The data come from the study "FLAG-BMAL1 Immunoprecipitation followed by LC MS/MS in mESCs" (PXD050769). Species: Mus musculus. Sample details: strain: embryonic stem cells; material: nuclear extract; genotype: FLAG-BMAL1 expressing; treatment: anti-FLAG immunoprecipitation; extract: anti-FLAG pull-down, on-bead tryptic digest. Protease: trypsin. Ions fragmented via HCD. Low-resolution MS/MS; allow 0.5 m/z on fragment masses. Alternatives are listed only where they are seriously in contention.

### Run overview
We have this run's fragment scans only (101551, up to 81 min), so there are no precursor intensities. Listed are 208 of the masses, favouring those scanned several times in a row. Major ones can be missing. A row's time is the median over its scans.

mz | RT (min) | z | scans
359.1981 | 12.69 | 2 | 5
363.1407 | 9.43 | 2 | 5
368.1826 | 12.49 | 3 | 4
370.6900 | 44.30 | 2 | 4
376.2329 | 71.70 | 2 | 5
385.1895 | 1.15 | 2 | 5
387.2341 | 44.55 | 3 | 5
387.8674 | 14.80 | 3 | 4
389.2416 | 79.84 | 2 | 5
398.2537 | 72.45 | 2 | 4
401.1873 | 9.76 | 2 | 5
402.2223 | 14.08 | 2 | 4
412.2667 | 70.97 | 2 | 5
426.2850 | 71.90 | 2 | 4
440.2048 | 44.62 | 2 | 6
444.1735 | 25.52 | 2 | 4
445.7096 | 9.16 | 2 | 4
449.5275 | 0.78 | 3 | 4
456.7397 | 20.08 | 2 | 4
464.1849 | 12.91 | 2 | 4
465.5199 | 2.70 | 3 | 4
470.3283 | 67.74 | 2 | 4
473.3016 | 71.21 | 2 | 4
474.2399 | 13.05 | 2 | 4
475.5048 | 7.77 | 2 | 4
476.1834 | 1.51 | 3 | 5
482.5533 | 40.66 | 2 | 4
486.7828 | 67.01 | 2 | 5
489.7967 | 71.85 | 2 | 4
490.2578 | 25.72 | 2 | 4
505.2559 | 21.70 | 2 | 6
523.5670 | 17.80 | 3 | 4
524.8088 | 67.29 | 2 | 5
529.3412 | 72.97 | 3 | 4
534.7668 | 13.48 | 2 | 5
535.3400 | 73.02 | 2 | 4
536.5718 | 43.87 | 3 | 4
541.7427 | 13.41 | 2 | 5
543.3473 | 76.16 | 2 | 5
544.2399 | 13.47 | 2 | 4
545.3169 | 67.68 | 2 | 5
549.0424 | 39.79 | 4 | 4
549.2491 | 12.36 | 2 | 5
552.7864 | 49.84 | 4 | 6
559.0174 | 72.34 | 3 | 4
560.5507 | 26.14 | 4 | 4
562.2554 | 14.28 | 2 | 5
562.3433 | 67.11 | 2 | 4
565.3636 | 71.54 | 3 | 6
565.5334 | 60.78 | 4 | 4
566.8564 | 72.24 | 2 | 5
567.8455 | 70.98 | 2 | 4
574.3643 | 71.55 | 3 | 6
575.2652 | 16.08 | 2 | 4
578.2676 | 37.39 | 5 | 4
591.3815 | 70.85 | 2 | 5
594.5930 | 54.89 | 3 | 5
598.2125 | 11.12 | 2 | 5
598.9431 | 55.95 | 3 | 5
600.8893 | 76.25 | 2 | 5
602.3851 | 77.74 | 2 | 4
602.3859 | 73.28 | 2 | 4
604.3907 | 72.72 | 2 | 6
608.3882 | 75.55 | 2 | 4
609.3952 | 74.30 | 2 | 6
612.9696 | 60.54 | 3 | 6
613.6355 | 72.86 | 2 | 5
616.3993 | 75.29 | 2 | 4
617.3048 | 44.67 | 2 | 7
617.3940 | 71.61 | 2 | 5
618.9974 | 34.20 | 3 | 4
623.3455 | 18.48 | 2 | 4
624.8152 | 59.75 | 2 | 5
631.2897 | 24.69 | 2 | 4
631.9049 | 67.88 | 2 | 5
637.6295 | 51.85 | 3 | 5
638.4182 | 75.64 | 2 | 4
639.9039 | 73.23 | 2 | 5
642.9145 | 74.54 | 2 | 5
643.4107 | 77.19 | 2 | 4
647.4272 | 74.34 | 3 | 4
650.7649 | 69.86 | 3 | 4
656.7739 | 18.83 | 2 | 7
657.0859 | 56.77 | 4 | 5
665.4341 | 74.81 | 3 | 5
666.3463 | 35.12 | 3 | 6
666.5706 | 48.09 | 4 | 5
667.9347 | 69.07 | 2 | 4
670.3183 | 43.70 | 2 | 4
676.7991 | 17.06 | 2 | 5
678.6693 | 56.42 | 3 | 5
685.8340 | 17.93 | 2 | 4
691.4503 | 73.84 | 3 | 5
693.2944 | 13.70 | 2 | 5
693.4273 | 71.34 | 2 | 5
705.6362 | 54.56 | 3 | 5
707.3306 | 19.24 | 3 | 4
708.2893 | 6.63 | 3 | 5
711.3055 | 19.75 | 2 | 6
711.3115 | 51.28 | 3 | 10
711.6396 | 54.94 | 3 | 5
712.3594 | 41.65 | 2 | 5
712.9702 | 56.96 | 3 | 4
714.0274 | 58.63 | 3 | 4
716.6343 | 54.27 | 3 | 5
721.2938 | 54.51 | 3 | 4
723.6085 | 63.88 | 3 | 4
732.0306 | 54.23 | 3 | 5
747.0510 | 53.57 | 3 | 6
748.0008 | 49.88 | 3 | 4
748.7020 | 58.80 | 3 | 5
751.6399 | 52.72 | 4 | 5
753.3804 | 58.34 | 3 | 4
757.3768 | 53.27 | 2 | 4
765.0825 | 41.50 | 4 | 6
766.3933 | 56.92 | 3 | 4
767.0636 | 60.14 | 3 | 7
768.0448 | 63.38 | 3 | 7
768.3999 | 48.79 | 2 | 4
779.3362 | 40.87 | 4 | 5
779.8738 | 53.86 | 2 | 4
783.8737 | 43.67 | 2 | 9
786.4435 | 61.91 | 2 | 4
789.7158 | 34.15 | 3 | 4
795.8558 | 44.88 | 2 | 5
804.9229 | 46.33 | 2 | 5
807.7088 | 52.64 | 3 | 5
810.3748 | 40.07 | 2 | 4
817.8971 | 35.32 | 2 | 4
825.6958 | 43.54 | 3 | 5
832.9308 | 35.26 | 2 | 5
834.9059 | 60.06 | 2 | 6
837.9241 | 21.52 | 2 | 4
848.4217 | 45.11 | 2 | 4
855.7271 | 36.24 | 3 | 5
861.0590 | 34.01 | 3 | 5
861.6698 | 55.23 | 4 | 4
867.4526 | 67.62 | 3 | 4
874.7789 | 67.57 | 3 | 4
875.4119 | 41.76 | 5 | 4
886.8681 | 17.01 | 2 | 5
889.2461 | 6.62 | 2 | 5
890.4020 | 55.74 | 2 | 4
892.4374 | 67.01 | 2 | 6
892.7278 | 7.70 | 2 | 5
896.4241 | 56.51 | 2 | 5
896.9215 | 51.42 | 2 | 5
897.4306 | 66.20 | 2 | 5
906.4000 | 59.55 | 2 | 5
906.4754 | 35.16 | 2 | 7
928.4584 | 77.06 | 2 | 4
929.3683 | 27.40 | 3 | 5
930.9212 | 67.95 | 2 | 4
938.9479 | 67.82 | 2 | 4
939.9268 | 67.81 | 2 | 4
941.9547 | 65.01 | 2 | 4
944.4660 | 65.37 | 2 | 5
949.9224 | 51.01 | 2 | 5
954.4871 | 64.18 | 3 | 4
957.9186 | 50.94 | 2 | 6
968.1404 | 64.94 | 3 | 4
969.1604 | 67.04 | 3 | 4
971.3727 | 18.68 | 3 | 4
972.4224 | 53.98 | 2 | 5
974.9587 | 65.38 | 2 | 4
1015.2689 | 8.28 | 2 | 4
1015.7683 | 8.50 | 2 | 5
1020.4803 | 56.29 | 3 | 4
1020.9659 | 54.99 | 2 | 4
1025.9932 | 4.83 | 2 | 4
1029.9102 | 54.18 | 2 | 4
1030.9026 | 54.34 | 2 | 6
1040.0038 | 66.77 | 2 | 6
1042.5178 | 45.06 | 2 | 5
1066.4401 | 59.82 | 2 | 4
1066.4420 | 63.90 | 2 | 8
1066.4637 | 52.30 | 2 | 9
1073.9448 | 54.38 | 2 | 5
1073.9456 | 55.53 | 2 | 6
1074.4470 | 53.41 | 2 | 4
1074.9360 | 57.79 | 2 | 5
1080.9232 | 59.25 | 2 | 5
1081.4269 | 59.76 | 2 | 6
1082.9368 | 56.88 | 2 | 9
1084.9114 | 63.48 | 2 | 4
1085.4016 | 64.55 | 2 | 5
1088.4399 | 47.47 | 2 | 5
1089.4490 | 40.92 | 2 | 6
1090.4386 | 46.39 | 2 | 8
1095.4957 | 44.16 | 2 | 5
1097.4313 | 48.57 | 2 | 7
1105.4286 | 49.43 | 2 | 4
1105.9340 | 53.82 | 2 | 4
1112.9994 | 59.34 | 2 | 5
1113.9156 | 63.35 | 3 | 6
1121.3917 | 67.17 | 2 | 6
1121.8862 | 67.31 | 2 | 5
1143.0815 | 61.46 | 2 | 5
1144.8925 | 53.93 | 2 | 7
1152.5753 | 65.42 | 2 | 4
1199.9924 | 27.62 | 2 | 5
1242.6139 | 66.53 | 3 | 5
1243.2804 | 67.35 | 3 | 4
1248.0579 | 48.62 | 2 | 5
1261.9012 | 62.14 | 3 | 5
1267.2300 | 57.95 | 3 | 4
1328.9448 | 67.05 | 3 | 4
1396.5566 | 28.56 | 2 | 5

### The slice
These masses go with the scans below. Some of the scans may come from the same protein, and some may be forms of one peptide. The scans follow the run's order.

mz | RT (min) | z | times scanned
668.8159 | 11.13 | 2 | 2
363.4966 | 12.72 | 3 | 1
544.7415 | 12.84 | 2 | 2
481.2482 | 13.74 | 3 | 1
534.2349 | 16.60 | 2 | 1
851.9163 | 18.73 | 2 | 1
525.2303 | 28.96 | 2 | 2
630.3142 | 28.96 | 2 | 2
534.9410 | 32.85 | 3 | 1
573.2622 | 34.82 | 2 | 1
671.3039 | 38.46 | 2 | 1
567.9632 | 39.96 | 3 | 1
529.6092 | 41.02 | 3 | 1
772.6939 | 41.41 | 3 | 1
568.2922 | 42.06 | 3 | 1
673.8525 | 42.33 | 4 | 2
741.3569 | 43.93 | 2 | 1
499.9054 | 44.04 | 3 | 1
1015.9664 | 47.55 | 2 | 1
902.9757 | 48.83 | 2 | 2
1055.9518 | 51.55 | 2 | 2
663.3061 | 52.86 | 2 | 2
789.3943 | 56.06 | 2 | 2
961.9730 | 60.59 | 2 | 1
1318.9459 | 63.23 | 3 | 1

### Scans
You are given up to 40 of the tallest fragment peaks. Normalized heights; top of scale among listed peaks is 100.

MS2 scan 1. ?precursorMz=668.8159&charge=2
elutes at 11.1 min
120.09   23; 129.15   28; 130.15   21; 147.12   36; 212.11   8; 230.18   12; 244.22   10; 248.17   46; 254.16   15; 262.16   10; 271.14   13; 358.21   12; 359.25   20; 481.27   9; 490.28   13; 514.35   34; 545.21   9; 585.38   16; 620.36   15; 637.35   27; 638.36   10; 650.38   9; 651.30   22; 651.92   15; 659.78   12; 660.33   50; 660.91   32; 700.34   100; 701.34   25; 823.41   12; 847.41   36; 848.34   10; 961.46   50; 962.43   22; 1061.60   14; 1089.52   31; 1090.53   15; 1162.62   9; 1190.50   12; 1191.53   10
Ion assignments:
mz,ion
147.12,y1
248.17,y2
490.28,y4
637.35,y5
823.41,y7
271.14,b2
514.35,b4
585.38,b5
700.34,b6
847.41,b7
961.46,b8
481.27,b8++
1089.52,b9
1190.50,b10
129.15,y1-H2O
230.18,y2-H2O
358.21,y3-H2O
359.25,y3-NH3
620.36,y5-NH3
254.16,b2-NH3
659.78,p-H2O++
120.09,imm. F
638.36,y5 isotope
701.34,b6 isotope
848.34,b7 isotope
962.43,b8 isotope
1090.53,b9 isotope
1191.53,b10 isotope
Peptide call: NRQDADFNQTK
Confidence in the match: very high, 99%
Protein: BCLAF1 and THRAP3 family member 3 (Bclaf3, A2AG58)

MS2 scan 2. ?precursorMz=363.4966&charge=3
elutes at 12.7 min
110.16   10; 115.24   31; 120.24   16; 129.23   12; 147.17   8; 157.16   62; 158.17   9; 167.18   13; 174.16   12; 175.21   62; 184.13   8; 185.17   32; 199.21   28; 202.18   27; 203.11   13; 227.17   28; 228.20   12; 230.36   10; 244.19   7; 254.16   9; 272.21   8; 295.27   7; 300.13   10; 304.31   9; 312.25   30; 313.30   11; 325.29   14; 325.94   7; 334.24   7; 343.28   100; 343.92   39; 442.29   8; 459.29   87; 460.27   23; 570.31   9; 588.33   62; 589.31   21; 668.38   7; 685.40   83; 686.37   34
Ion assignments:
mz,ion
175.21,y1
312.25,y2
459.29,y3
230.36,y3++
588.33,y4
685.40,y5
343.28,y5++
202.18,b2
157.16,y1-H2O
442.29,y3-NH3
570.31,y4-H2O
668.38,y5-NH3
334.24,y5-H2O++
184.13,b2-H2O
272.21,b3-NH3
174.16,a2
110.16,imm. H
120.24,imm. F
460.27,y3 isotope
589.31,y4 isotope
686.37,y5 isotope
Peptide call: SNSDPEFHR
Confidence in the match: very high, 99%
Protein: BCLAF1 and THRAP3 family member 3 (Bclaf3, A2AG58)

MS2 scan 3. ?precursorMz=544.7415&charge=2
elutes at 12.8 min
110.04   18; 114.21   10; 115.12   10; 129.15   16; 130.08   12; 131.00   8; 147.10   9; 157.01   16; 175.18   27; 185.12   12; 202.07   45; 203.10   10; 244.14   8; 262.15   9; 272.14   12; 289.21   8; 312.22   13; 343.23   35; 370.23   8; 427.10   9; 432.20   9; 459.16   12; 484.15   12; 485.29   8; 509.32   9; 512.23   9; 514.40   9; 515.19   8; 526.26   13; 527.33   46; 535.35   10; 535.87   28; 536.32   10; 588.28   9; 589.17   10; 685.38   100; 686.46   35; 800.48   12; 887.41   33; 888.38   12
The same neutral mass as scan 2, in a different charge state and at about the same time. Shared peaks include that scan's b2, y1, y2, y3, y4, y5 and y5++.
Ion assignments:
mz,ion
175.18,y1
312.22,y2
459.16,y3
588.28,y4
685.38,y5
343.23,y5++
800.48,y6
887.41,y7
202.07,b2
289.21,b3
185.12,b2-NH3
272.14,b3-NH3
484.15,b5-NH3
535.87,p-H2O++
110.04,imm. H
686.46,y5 isotope
888.38,y7 isotope
Peptide call: SNSDPEFHR
Confidence in the match: very high, 99%
Protein: BCLAF1 and THRAP3 family member 3 (Bclaf3, A2AG58)

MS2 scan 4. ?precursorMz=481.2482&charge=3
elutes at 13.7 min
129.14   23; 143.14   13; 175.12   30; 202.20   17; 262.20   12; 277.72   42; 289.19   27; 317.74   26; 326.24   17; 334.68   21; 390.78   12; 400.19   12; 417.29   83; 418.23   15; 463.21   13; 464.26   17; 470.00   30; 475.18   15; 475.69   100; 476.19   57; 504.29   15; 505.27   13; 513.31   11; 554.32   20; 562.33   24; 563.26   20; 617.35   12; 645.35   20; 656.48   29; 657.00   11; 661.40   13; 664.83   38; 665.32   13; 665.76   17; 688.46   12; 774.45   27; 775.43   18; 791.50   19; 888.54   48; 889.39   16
Ion assignments:
mz,ion
175.12,y1
289.19,y2
554.32,y4
277.72,y4++
334.68,y5++
664.83,y10++
645.35,b5
774.45,b6
888.54,b7
400.19,y3-NH3 or b3-NH3
417.29,y3 or b3
504.29,b8-H2O++ or y8-H2O++
513.31,y8++ or b8++
889.39,b7 isotope
Peptide call: IFRVEENHQNR
Confidence in the match: very high, 99%
Protein: BCLAF1 and THRAP3 family member 3 (Bclaf3, A2AG58)

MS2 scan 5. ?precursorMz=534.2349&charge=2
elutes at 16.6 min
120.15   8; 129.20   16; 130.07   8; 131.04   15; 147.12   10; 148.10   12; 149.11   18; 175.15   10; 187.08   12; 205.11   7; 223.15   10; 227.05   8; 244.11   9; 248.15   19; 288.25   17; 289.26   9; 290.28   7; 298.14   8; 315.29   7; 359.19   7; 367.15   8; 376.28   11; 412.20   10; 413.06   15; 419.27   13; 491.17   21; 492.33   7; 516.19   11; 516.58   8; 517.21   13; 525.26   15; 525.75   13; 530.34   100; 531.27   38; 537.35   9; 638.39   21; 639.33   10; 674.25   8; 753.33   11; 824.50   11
Ion assignments:
mz,ion
147.12,y1
248.15,y2
376.28,y3
491.17,y4
638.39,y5
753.33,y6
824.50,y7
244.11,b2
315.29,b3
129.20,y1-H2O
359.19,y3-NH3
227.05,b2-NH3
298.14,b3-NH3
412.20,b4-H2O
674.25,b6-H2O
413.06,b4-NH3 or y7++
525.26,p-H2O++
120.15,imm. F
492.33,y4 isotope
639.33,y5 isotope
Peptide call: QDADFN[Deamidated]QTK
Confidence in the match: high, 95%
Protein: BCLAF1 and THRAP3 family member 3 (Bclaf3, A2AG58)

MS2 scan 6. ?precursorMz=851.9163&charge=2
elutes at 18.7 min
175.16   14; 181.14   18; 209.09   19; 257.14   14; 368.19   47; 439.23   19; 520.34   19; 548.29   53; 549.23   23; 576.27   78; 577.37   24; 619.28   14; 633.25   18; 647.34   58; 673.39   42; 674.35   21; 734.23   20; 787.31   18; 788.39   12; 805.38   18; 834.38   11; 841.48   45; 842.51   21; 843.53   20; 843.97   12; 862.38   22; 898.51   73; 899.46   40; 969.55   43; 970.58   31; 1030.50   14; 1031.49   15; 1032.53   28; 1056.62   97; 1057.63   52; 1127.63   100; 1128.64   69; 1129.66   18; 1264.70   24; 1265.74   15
Ion assignments:
mz,ion
175.16,y1
673.39,y6
841.48,y8
898.51,y9
969.55,y10
1056.62,y11
1127.63,y12
1264.70,y13
368.19,b4
439.23,b5
647.34,b7
734.23,b8
805.38,b9
862.38,b10
1030.50,b12
787.31,b9-H2O
548.29,a6
619.28,a7
834.38,a10
576.27,b6 or y5
674.35,y6 isotope
842.51,y8 isotope
899.46,y9 isotope
970.58,y10 isotope
1057.63,y11 isotope
1128.64,y12 isotope
1265.74,y13 isotope
Peptide call: [Gln->pyro-Glu]-QAGQAHASAGPAPATQTR
Confidence in the match: very high, 99%
Protein: a variant or close relative of Erythroid differentiation regulator (edr, Q811B0)

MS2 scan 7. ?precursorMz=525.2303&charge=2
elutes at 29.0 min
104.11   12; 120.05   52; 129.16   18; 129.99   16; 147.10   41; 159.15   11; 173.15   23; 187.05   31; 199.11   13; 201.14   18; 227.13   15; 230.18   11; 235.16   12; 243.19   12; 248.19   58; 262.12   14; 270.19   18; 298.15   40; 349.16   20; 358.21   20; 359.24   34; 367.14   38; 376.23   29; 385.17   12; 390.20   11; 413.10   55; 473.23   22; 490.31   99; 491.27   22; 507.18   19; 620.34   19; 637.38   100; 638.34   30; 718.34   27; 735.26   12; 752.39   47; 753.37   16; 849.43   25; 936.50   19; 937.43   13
Compared with scan 5, the neutral mass is about 18.01 Da lighter. Recurring here: scan 5's y1, y2 and y3.
Ion assignments:
mz,ion
147.10,y1
248.19,y2
376.23,y3
490.31,y4
637.38,y5
752.39,y6
227.13,b2
298.15,b3
413.10,b4
129.16,y1-H2O
230.18,y2-H2O
358.21,y3-H2O
359.24,y3-NH3
473.23,y4-NH3
620.34,y5-NH3
199.11,a2
270.19,a3
385.17,a4
120.05,imm. F
491.27,y4 isotope
638.34,y5 isotope
753.37,y6 isotope
Peptide call: [Gln->pyro-Glu]-QDADFNQTK
Confidence in the match: very high, 99%
Protein: BCLAF1 and THRAP3 family member 3 (Bclaf3, A2AG58)

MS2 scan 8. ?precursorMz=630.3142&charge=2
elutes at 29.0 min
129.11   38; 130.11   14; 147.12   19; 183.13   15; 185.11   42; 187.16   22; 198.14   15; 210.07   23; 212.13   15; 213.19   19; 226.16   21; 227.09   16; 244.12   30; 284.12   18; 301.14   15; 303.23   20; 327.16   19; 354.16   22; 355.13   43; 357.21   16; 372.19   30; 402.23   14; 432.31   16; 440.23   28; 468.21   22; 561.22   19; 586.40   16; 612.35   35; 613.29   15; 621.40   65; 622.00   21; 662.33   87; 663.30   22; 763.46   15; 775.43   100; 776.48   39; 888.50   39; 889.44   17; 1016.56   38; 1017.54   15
Ion assignments:
mz,ion
303.23,y3
432.31,y4
561.22,y5
662.33,y6
775.43,y7
888.50,y8
1016.56,y10
244.12,b2
301.14,b3
372.19,b4
226.16,b2-H2O
284.12,b3-NH3
354.16,b4-H2O
355.13,b4-NH3
468.21,b5-NH3
621.40,p-H2O++
663.30,y6 isotope
776.48,y7 isotope
889.44,y8 isotope
1017.54,y10 isotope
Peptide call: QDGAILTEEGAR
Confidence in the match: very high, 99%
Protein: Erythroid differentiation regulator (edr, Q811B0)

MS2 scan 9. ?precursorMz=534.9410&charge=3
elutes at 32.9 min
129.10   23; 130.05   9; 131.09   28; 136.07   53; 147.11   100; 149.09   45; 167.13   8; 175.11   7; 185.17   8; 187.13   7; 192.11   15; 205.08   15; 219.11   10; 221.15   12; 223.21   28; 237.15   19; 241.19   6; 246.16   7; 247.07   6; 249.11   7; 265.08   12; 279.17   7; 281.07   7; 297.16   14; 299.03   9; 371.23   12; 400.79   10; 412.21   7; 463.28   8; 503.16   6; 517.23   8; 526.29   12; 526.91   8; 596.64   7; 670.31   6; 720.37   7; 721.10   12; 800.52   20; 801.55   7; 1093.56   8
Ion assignments:
mz,ion
147.11,y1
246.16,y2
800.52,y7
400.79,y7++
596.64,y10++
265.08,b2
412.21,b3
129.10,y1-H2O
237.15,a2
136.07,imm. Y
801.55,y7 isotope
Peptide call: YTM[Oxidation]VYEPDKTLVK
Confidence in the match: very high, 99%
Protein: BCLAF1 and THRAP3 family member 3 (Bclaf3, A2AG58)

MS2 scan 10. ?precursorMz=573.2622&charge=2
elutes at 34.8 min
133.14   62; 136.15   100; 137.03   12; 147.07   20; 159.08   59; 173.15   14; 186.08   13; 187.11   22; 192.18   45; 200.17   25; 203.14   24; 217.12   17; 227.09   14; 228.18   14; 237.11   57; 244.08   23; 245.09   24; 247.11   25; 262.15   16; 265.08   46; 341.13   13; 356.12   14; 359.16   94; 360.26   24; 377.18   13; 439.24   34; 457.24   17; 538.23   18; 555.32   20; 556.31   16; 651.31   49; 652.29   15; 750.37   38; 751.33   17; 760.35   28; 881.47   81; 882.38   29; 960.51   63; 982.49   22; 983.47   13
Ion assignments:
mz,ion
147.07,y1
262.15,y2
359.16,y3
651.31,y5
750.37,y6
881.47,y7
982.49,y8
265.08,b2
341.13,y3-H2O
247.11,b2-H2O
237.11,a2
245.09,y2-NH3 or y4++
360.26,y3 isotope
652.29,y5 isotope
751.33,y6 isotope
882.38,y7 isotope
983.47,y8 isotope
Peptide call: YTMVYEPDK
Confidence in the match: very high, 99%
Protein: BCLAF1 and THRAP3 family member 3 (Bclaf3, A2AG58)

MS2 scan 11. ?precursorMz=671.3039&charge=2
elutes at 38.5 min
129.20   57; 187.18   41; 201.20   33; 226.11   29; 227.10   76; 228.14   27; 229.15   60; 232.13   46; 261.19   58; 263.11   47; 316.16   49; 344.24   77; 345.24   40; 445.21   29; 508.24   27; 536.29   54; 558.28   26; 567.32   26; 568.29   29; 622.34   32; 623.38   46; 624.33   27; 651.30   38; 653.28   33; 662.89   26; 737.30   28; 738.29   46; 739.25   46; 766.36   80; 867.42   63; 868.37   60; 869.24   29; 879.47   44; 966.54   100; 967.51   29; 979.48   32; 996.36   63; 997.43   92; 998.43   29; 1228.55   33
Ion assignments:
mz,ion
261.19,y2
536.29,y4
651.30,y5
766.36,y6
879.47,y7
966.54,y8
1228.55,y10
229.15,b2
129.20,y1-H2O
445.21,b4-H2O
558.28,b5-H2O
201.20,a2
967.51,y8 isotope
Peptide call: IDM[Oxidation]SLDDFQNK
Confidence in the match: very high, 99%
Protein: BCLAF1 and THRAP3 family member 3 (Bclaf3, A2AG58)

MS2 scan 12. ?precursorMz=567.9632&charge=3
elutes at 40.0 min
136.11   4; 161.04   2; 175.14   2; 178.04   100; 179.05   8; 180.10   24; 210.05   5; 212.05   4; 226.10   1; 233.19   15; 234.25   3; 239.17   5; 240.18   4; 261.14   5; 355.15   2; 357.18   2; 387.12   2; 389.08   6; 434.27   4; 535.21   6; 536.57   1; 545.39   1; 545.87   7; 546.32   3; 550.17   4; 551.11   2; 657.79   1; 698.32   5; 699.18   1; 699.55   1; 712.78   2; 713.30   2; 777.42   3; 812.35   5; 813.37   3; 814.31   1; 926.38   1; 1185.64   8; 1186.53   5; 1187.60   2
Ion assignments:
mz,ion
175.14,y1
434.27,y3
535.21,y4
698.32,y5
812.35,y6
1185.64,y9
261.14,b2
777.42,b6
233.19,a2
136.11,imm. Y
699.18,y5 isotope
813.37,y6 isotope
1186.53,y9 isotope
Peptide call: FIQKPYINYTMQR
Confidence in the match: very high, 99%
Protein: BCLAF1 and THRAP3 family member 3 (Bclaf3, A2AG58)

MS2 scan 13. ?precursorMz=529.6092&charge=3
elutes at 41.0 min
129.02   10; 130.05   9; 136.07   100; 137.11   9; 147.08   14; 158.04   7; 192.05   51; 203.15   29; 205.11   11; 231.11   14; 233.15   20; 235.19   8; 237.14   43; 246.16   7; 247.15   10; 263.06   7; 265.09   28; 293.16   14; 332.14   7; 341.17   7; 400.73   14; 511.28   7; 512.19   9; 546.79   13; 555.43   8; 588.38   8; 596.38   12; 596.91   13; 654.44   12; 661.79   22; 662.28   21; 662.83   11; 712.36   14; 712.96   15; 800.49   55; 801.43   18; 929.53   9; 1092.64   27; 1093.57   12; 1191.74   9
Against scan 9, the neutral mass is about 16.00 Da lighter. Recurring here: that scan's b2, y1, y2, y7, y7++ and y10++.
Ion assignments:
mz,ion
147.08,y1
246.16,y2
588.38,y5
235.19,y6+++
800.49,y7
400.73,y7++
929.53,y8
1092.64,y9
546.79,y9++
1191.74,y10
596.38,y10++
661.79,y11++
265.09,b2
129.02,y1-H2O
341.17,y3-H2O
247.15,b2-H2O
555.43,b9-H2O++
237.14,a2
136.07,imm. Y
801.43,y7 isotope
1093.57,y9 isotope
Peptide call: YTMVYEPDKTLVK
Confidence in the match: very high, 99%
Protein: BCLAF1 and THRAP3 family member 3 (Bclaf3, A2AG58)

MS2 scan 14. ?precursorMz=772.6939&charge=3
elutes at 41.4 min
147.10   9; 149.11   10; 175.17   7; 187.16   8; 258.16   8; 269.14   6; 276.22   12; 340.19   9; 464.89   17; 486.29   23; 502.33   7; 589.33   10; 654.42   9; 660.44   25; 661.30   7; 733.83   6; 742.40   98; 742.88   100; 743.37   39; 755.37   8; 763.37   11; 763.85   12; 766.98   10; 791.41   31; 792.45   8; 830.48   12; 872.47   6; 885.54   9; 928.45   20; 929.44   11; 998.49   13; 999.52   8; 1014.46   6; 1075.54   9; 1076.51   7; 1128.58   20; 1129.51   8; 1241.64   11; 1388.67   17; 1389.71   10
Ion assignments:
mz,ion
175.17,y1
502.33,y4
589.33,y5
660.44,y6
791.41,y7
928.45,y8
464.89,y8++
1075.54,y9
885.54,b7
1014.46,b8
1128.58,b9
1241.64,b10
1388.67,b11
763.85,b12++
269.14,b2-NH3
258.16,a2
742.40,a6
766.98,p-H2O+++
661.30,y6 isotope
792.45,y7 isotope
929.44,y8 isotope
1076.51,y9 isotope
1129.51,b9 isotope
1389.71,b11 isotope
Peptide call: ERLQNEDENIFHMASPTER
Confidence in the match: very high, 99%
Protein: BCLAF1 and THRAP3 family member 3 (Bclaf3, A2AG58)

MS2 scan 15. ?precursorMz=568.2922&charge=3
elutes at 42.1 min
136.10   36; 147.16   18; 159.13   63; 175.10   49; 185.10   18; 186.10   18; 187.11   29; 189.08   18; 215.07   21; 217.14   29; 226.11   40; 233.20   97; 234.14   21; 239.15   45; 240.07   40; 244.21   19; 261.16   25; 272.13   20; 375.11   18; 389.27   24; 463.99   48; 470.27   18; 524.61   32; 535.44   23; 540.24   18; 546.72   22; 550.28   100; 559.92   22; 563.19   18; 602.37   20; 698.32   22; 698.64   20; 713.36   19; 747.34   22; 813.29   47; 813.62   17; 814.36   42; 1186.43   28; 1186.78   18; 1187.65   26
Relative to scan 12, this peptide measures about 0.99 Da heavier. Recurring here: scan 12's b2, y1, y4 and y5.
Ion assignments:
mz,ion
175.10,y1
535.44,y4
698.32,y5
813.29,y6
463.99,y7++
1186.43,y9
261.16,b2
233.20,a2
389.27,b3 or b6++
136.10,imm. Y
Peptide call: FIQKPYIN[Deamidated]YTMQR
Confidence in the match: very high, 98%
Protein: BCLAF1 and THRAP3 family member 3 (Bclaf3, A2AG58)

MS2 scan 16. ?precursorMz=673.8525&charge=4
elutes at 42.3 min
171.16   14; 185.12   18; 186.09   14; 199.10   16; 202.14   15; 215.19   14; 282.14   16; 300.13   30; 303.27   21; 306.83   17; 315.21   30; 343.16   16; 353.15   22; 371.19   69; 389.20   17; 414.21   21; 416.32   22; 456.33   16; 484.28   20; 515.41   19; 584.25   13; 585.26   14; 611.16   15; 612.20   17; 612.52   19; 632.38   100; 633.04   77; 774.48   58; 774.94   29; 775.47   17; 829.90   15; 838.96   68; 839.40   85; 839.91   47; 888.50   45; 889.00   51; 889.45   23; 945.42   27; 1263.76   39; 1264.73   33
Ion assignments:
mz,ion
303.27,y3
515.41,y5
612.52,y6
306.83,y6++
1263.76,y12
632.38,y12++
774.48,y15++
839.40,y16++
888.50,y17++
945.42,y18++
389.20,b4
215.19,y2-NH3
199.10,b2-H2O
300.13,b3-H2O
484.28,b5-H2O
585.26,b6-H2O
371.19,b4-H2O or y7++
1264.73,y12 isotope
Peptide call: ESTALTSNLVEGQVPHDSSKPLVAGR
Confidence in the match: very high, 99%
Protein: Probable helicase senataxin (Setx, A2AKX3)

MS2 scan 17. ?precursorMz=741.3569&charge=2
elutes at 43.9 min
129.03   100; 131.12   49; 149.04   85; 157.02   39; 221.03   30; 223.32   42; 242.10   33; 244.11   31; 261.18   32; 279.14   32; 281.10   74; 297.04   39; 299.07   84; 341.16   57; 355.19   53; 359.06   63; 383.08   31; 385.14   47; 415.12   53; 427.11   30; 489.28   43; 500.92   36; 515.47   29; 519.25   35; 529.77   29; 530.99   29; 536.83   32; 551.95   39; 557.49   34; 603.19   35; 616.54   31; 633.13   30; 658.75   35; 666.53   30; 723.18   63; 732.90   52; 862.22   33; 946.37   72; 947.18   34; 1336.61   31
Ion assignments:
mz,ion
261.18,y2
385.14,b3
603.19,b5
946.37,b8
129.03,a1
242.10,a2
947.18,b8 isotope
Peptide call: RIDMSLDDFQNK
Confidence in the match: high, 90%
Protein: BCLAF1 and THRAP3 family member 3 (Bclaf3, A2AG58)

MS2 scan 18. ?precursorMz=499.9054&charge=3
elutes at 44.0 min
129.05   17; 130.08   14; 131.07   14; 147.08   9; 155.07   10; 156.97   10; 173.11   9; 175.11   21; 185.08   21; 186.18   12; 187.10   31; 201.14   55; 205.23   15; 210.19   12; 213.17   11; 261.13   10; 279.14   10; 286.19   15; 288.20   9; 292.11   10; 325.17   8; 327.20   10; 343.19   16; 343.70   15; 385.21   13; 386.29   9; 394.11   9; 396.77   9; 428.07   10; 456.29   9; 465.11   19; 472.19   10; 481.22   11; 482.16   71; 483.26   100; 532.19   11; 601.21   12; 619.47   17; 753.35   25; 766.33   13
Relative to scan 11, the neutral mass is about 156.10 Da heavier. Recurring here: scan 11's y2 and y6. Shifted by that mass: scan 11's b2 to 385.21 (b3 here).
Ion assignments:
mz,ion
147.08,y1
261.13,y2
766.33,y6
483.26,y8++
385.21,b3
532.19,b4
482.16,b8++
601.21,b5-H2O
129.05,a1 or y1-H2O
619.47,b10++ or b5
Peptide call: RIDM[Oxidation]SLDDFQNK
Confidence in the match: very high, 99%
Protein: BCLAF1 and THRAP3 family member 3 (Bclaf3, A2AG58)

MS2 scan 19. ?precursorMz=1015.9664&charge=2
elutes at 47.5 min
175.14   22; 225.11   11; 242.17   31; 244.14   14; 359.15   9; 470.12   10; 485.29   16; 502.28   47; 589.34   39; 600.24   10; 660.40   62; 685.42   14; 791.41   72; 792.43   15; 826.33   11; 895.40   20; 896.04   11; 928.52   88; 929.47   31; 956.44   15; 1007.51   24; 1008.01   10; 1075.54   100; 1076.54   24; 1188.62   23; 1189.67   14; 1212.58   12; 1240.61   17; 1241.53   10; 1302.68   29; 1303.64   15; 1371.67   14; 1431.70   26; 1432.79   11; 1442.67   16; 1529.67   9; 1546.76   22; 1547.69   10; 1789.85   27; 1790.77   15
Against scan 14, this peptide measures about 285.14 Da lighter. Recurring here: scan 14's y1, y4, y5, y6, y7, y8 and y9. Shifted by that mass: scan 14's b7 to 600.24 (b5 here), b10 to 956.44 (b8 here).
Ion assignments:
mz,ion
175.14,y1
502.28,y4
589.34,y5
660.40,y6
791.41,y7
928.52,y8
1075.54,y9
1188.62,y10
1302.68,y11
1431.70,y12
1546.76,y13
1789.85,y15
895.40,y15++
242.17,b2
485.29,b4
600.24,b5
956.44,b8
1240.61,b10
1371.67,b11
1442.67,b12
1529.67,b13
225.11,b2-NH3
826.33,b7-NH3
1212.58,a10
792.43,y7 isotope
929.47,y8 isotope
1076.54,y9 isotope
1189.67,y10 isotope
1241.53,b10 isotope
1303.64,y11 isotope
1432.79,y12 isotope
1547.69,y13 isotope
1790.77,y15 isotope
Peptide call: LQNEDENIFHMASPTER
Confidence in the match: very high, 99%
Protein: BCLAF1 and THRAP3 family member 3 (Bclaf3, A2AG58)

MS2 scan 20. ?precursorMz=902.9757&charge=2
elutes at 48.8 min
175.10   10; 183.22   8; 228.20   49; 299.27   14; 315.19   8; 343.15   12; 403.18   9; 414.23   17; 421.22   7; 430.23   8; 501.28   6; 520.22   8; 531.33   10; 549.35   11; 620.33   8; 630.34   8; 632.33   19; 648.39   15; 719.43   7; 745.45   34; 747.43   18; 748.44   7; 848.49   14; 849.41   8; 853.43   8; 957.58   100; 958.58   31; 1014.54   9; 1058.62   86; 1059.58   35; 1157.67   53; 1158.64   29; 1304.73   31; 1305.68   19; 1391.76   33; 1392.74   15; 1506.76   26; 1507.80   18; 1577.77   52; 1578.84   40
Ion assignments:
mz,ion
175.10,y1
531.33,y4
632.33,y5
745.45,y6
957.58,y8
1058.62,y9
1157.67,y10
1304.73,y11
1391.76,y12
1506.76,y13
1577.77,y14
853.43,y15++
228.20,b2
299.27,b3
414.23,b4
501.28,b5
648.39,b6
747.43,b7
848.49,b8
630.34,b6-H2O
620.33,a6
719.43,a7
748.44,b7 isotope
849.41,b8 isotope
958.58,y8 isotope
1059.58,y9 isotope
1158.64,y10 isotope
1305.68,y11 isotope
1392.74,y12 isotope
1507.80,y13 isotope
1578.84,y14 isotope
Peptide call: VKADSFVTPDITLNER
Confidence in the match: very high, 99%
Protein: BCLAF1 and THRAP3 family member 3 (Bclaf3, A2AG58)

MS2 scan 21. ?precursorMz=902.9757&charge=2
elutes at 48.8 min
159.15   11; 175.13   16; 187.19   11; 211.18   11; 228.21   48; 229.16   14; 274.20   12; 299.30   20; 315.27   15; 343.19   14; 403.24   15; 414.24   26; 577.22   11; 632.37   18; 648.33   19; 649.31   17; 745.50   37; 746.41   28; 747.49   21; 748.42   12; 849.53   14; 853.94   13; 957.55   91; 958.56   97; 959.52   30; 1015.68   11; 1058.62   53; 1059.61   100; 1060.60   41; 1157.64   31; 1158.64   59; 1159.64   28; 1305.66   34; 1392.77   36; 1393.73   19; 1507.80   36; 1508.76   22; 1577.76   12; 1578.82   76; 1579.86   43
The same precursor as scan 20 and at about the same time. Recurring here: scan 20's b7, y1, y5, y6, y8, y9, y10 and y14.
Ion assignments:
mz,ion
175.13,y1
632.37,y5
745.50,y6
957.55,y8
1058.62,y9
1157.64,y10
1577.76,y14
853.94,y15++
228.21,b2
299.30,b3
414.24,b4
648.33,b6
747.49,b7
211.18,b2-NH3
748.42,b7 isotope
Peptide call: VKADSFVTPDITLNER
Confidence in the match: very high, 99%
Protein: BCLAF1 and THRAP3 family member 3 (Bclaf3, A2AG58)

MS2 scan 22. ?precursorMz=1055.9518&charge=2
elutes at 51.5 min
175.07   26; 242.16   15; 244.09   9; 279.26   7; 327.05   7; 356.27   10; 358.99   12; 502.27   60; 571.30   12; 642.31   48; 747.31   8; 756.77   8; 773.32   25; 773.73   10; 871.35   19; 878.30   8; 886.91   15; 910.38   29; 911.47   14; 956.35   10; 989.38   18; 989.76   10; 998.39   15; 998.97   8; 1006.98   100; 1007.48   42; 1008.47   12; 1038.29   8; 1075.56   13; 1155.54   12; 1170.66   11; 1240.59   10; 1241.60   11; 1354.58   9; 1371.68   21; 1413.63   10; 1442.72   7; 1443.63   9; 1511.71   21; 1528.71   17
Against scan 19, this peptide measures about 79.97 Da heavier. Shared peaks include that scan's b2, b8, b10, b11, b12, y1 and y4. Moved by the same mass: scan 19's y7 to 871.35, y8 to 1008.47, y9 to 1155.54.
Ion assignments:
mz,ion
175.07,y1
502.27,y4
871.35,y7
1008.47,y8
1155.54,y9
878.30,y14++
242.16,b2
356.27,b3
956.35,b8
1240.59,b10
1371.68,b11
1442.72,b12
571.30,y5-H3PO4
642.31,y6-H3PO4
773.32,y7-H3PO4
910.38,y8-H3PO4
1170.66,y10-H3PO4
1413.63,y12-H3PO4
747.31,y12-H2O++
1528.71,y13-H3PO4
1354.58,b11-NH3
1075.56,a9
756.77,y12++ or b13-H3PO4++
1511.71,b13-H3PO4 or y12
1006.98,p-H3PO4++
911.47,y8-H3PO4 isotope
Peptide call: LQNEDENIFHMAS[Phospho]PTER
Confidence in the match: very high, 99%
Protein: BCLAF1 and THRAP3 family member 3 (Bclaf3, A2AG58)

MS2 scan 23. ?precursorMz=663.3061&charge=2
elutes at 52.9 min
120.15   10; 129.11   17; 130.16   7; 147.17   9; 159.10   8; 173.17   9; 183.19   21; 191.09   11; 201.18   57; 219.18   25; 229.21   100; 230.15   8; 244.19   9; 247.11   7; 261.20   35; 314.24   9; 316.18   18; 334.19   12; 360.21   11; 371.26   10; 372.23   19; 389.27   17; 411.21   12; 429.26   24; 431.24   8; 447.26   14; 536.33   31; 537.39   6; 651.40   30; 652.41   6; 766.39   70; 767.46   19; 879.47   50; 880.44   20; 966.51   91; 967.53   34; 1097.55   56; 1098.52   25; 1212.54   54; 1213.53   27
Relative to scan 11, the neutral mass is about 16.00 Da lighter. Shared peaks include that scan's b2, y2, y4, y5, y6, y7 and y8. Moved by the same mass: scan 11's y10 to 1212.54.
Ion assignments:
mz,ion
147.17,y1
261.20,y2
389.27,y3
536.33,y4
651.40,y5
766.39,y6
879.47,y7
966.51,y8
1097.55,y9
1212.54,y10
229.21,b2
360.21,b3
447.26,b4
129.11,y1-H2O
244.19,y2-NH3
371.26,y3-H2O
372.23,y3-NH3
431.24,y7-H2O++
429.26,b4-H2O
201.18,a2
120.15,imm. F
537.39,y4 isotope
652.41,y5 isotope
767.46,y6 isotope
880.44,y7 isotope
967.53,y8 isotope
1098.52,y9 isotope
1213.53,y10 isotope
Peptide call: IDMSLDDFQNK
Confidence in the match: very high, 99%
Protein: BCLAF1 and THRAP3 family member 3 (Bclaf3, A2AG58)

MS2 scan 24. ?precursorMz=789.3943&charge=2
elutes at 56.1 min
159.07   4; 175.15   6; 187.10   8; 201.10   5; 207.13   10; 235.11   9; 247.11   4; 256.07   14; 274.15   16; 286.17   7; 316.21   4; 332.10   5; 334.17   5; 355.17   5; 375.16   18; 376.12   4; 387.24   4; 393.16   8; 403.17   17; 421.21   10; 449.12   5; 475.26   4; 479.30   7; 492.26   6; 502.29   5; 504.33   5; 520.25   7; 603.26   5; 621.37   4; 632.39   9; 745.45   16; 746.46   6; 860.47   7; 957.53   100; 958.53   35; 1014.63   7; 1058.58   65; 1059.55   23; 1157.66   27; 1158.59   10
Relative to scan 20, the neutral mass is about 227.16 Da lighter. Shared peaks include scan 20's y1, y5, y6, y8, y9 and y10. Shifted by that mass: scan 20's b4 to 187.10 (b2 here), b5 to 274.15 (b3 here), b6 to 421.21 (b4 here), b7 to 520.25 (b5 here), b8 to 621.37 (b6 here).
Ion assignments:
mz,ion
175.15,y1
632.39,y5
745.45,y6
860.47,y7
957.53,y8
479.30,y8++
1058.58,y9
1157.66,y10
187.10,b2
274.15,b3
421.21,b4
520.25,b5
621.37,b6
286.17,y2-H2O
256.07,b3-H2O
403.17,b4-H2O
502.29,b5-H2O
603.26,b6-H2O
159.07,a2
393.16,a4
492.26,a5
746.46,y6 isotope
958.53,y8 isotope
1059.55,y9 isotope
1158.59,y10 isotope
Peptide call: ADSFVTPDITLNER
Confidence in the match: very high, 99%
Protein: BCLAF1 and THRAP3 family member 3 (Bclaf3, A2AG58)

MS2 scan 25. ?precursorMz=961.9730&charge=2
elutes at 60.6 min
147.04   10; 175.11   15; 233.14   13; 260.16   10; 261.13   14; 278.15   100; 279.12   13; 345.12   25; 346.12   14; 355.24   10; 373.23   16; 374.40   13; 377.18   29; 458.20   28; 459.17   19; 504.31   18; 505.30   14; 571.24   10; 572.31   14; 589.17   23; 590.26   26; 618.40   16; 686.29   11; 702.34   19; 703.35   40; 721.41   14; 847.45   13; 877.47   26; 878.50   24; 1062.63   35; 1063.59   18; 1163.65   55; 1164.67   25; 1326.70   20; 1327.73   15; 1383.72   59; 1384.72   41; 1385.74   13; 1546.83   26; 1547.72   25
Ion assignments:
mz,ion
175.11,y1
373.23,y3
721.41,y6
877.47,y8
1062.63,y10
1163.65,y11
1326.70,y12
1383.72,y13
1546.83,y14
278.15,b2
377.18,b3
355.24,y3-H2O
703.35,y6-H2O
260.16,b2-H2O
261.13,b2-NH3
1063.59,y10 isotope
1164.67,y11 isotope
1327.73,y12 isotope
1384.72,y13 isotope
1547.72,y14 isotope
Peptide call: YNVYGYTGQGVFSNVVR
Confidence in the match: very high, 99%
Protein: Serine/threonine-protein kinase PRP4 homolog (Prp4k, Q61136)

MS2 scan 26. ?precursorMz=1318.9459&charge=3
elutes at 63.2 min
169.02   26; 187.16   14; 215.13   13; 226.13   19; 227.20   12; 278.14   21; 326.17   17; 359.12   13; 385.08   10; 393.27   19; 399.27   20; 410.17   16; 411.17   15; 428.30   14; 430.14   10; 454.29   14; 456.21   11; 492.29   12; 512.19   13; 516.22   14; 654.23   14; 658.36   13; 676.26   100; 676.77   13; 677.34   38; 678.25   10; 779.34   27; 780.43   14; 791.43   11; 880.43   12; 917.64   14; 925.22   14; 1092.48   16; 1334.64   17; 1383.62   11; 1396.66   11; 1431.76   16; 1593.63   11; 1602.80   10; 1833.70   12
Ion assignments:
mz,ion
779.34,y21+++
215.13,b4++
393.27,b7++
1383.62,b26++
654.23,b6-H2O
Peptide call: AELDNELM[Oxidation]EGKVQSGMGLILQGYESGSEEEGEIHEK at M+3
Confidence in the match: very low, 35%
Alternative assignments: AELDNELMEGKVQSGM[Oxidation]GLILQGYESGSEEEGEIHEK at M+3 [very low, 20%]
Localization is not certain.
Protein: Serine/threonine-protein kinase PRP4 homolog (Prp4k, Q61136), if the peptide is right

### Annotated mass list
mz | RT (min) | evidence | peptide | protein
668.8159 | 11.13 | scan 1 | NRQDADFNQTK | Bclaf3
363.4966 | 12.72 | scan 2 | SNSDPEFHR | Bclaf3
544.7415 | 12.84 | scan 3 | SNSDPEFHR | Bclaf3
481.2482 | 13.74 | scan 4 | IFRVEENHQNR | Bclaf3
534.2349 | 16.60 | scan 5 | QDADFN[Deamidated]QTK | Bclaf3
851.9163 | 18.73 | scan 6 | [Gln->pyro-Glu]-QAGQAHASAGPAPATQTR | a variant or close relative of edr
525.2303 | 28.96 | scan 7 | [Gln->pyro-Glu]-QDADFNQTK | Bclaf3
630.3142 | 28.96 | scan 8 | QDGAILTEEGAR | edr
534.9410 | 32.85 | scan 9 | YTM[Oxidation]VYEPDKTLVK | Bclaf3
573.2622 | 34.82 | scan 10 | YTMVYEPDK | Bclaf3
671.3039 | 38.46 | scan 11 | IDM[Oxidation]SLDDFQNK | Bclaf3
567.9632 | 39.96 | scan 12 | FIQKPYINYTMQR | Bclaf3
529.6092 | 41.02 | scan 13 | YTMVYEPDKTLVK | Bclaf3
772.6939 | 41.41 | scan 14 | ERLQNEDENIFHMASPTER | Bclaf3
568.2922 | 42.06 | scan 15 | FIQKPYIN[Deamidated]YTMQR | Bclaf3
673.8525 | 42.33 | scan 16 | ESTALTSNLVEGQVPHDSSKPLVAGR | Setx
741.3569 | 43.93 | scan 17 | RIDMSLDDFQNK | Bclaf3
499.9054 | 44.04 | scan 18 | RIDM[Oxidation]SLDDFQNK | Bclaf3
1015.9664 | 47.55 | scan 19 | LQNEDENIFHMASPTER | Bclaf3
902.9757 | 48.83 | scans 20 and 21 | VKADSFVTPDITLNER | Bclaf3
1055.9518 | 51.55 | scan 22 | LQNEDENIFHMAS[Phospho]PTER | Bclaf3
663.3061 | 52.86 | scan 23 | IDMSLDDFQNK | Bclaf3
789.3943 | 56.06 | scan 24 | ADSFVTPDITLNER | Bclaf3
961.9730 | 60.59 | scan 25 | YNVYGYTGQGVFSNVVR | Prp4k
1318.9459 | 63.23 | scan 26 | AELDNELM[Oxidation]EGKVQSGMGLILQGYESGSEEEGEIHEK at M+3 (only a guess) | Prp4k, if the peptide is right

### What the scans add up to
- Scans 1, 2, 3, 4, 5, 7, 9, 10, 11, 12, 13, 14, 15, 17, 18, 19, 20, 21, 22, 23 and 24: 13 peptides of BCLAF1 and THRAP3 family member 3 (Bclaf3, A2AG58). These scans cover residues 496-511, 517-561, 578-596, 628-640 and 648-658 of its 752 residues.
- Scans 6 and 8: 2 peptides of Erythroid differentiation regulator (edr, Q811B0) or of its close relatives.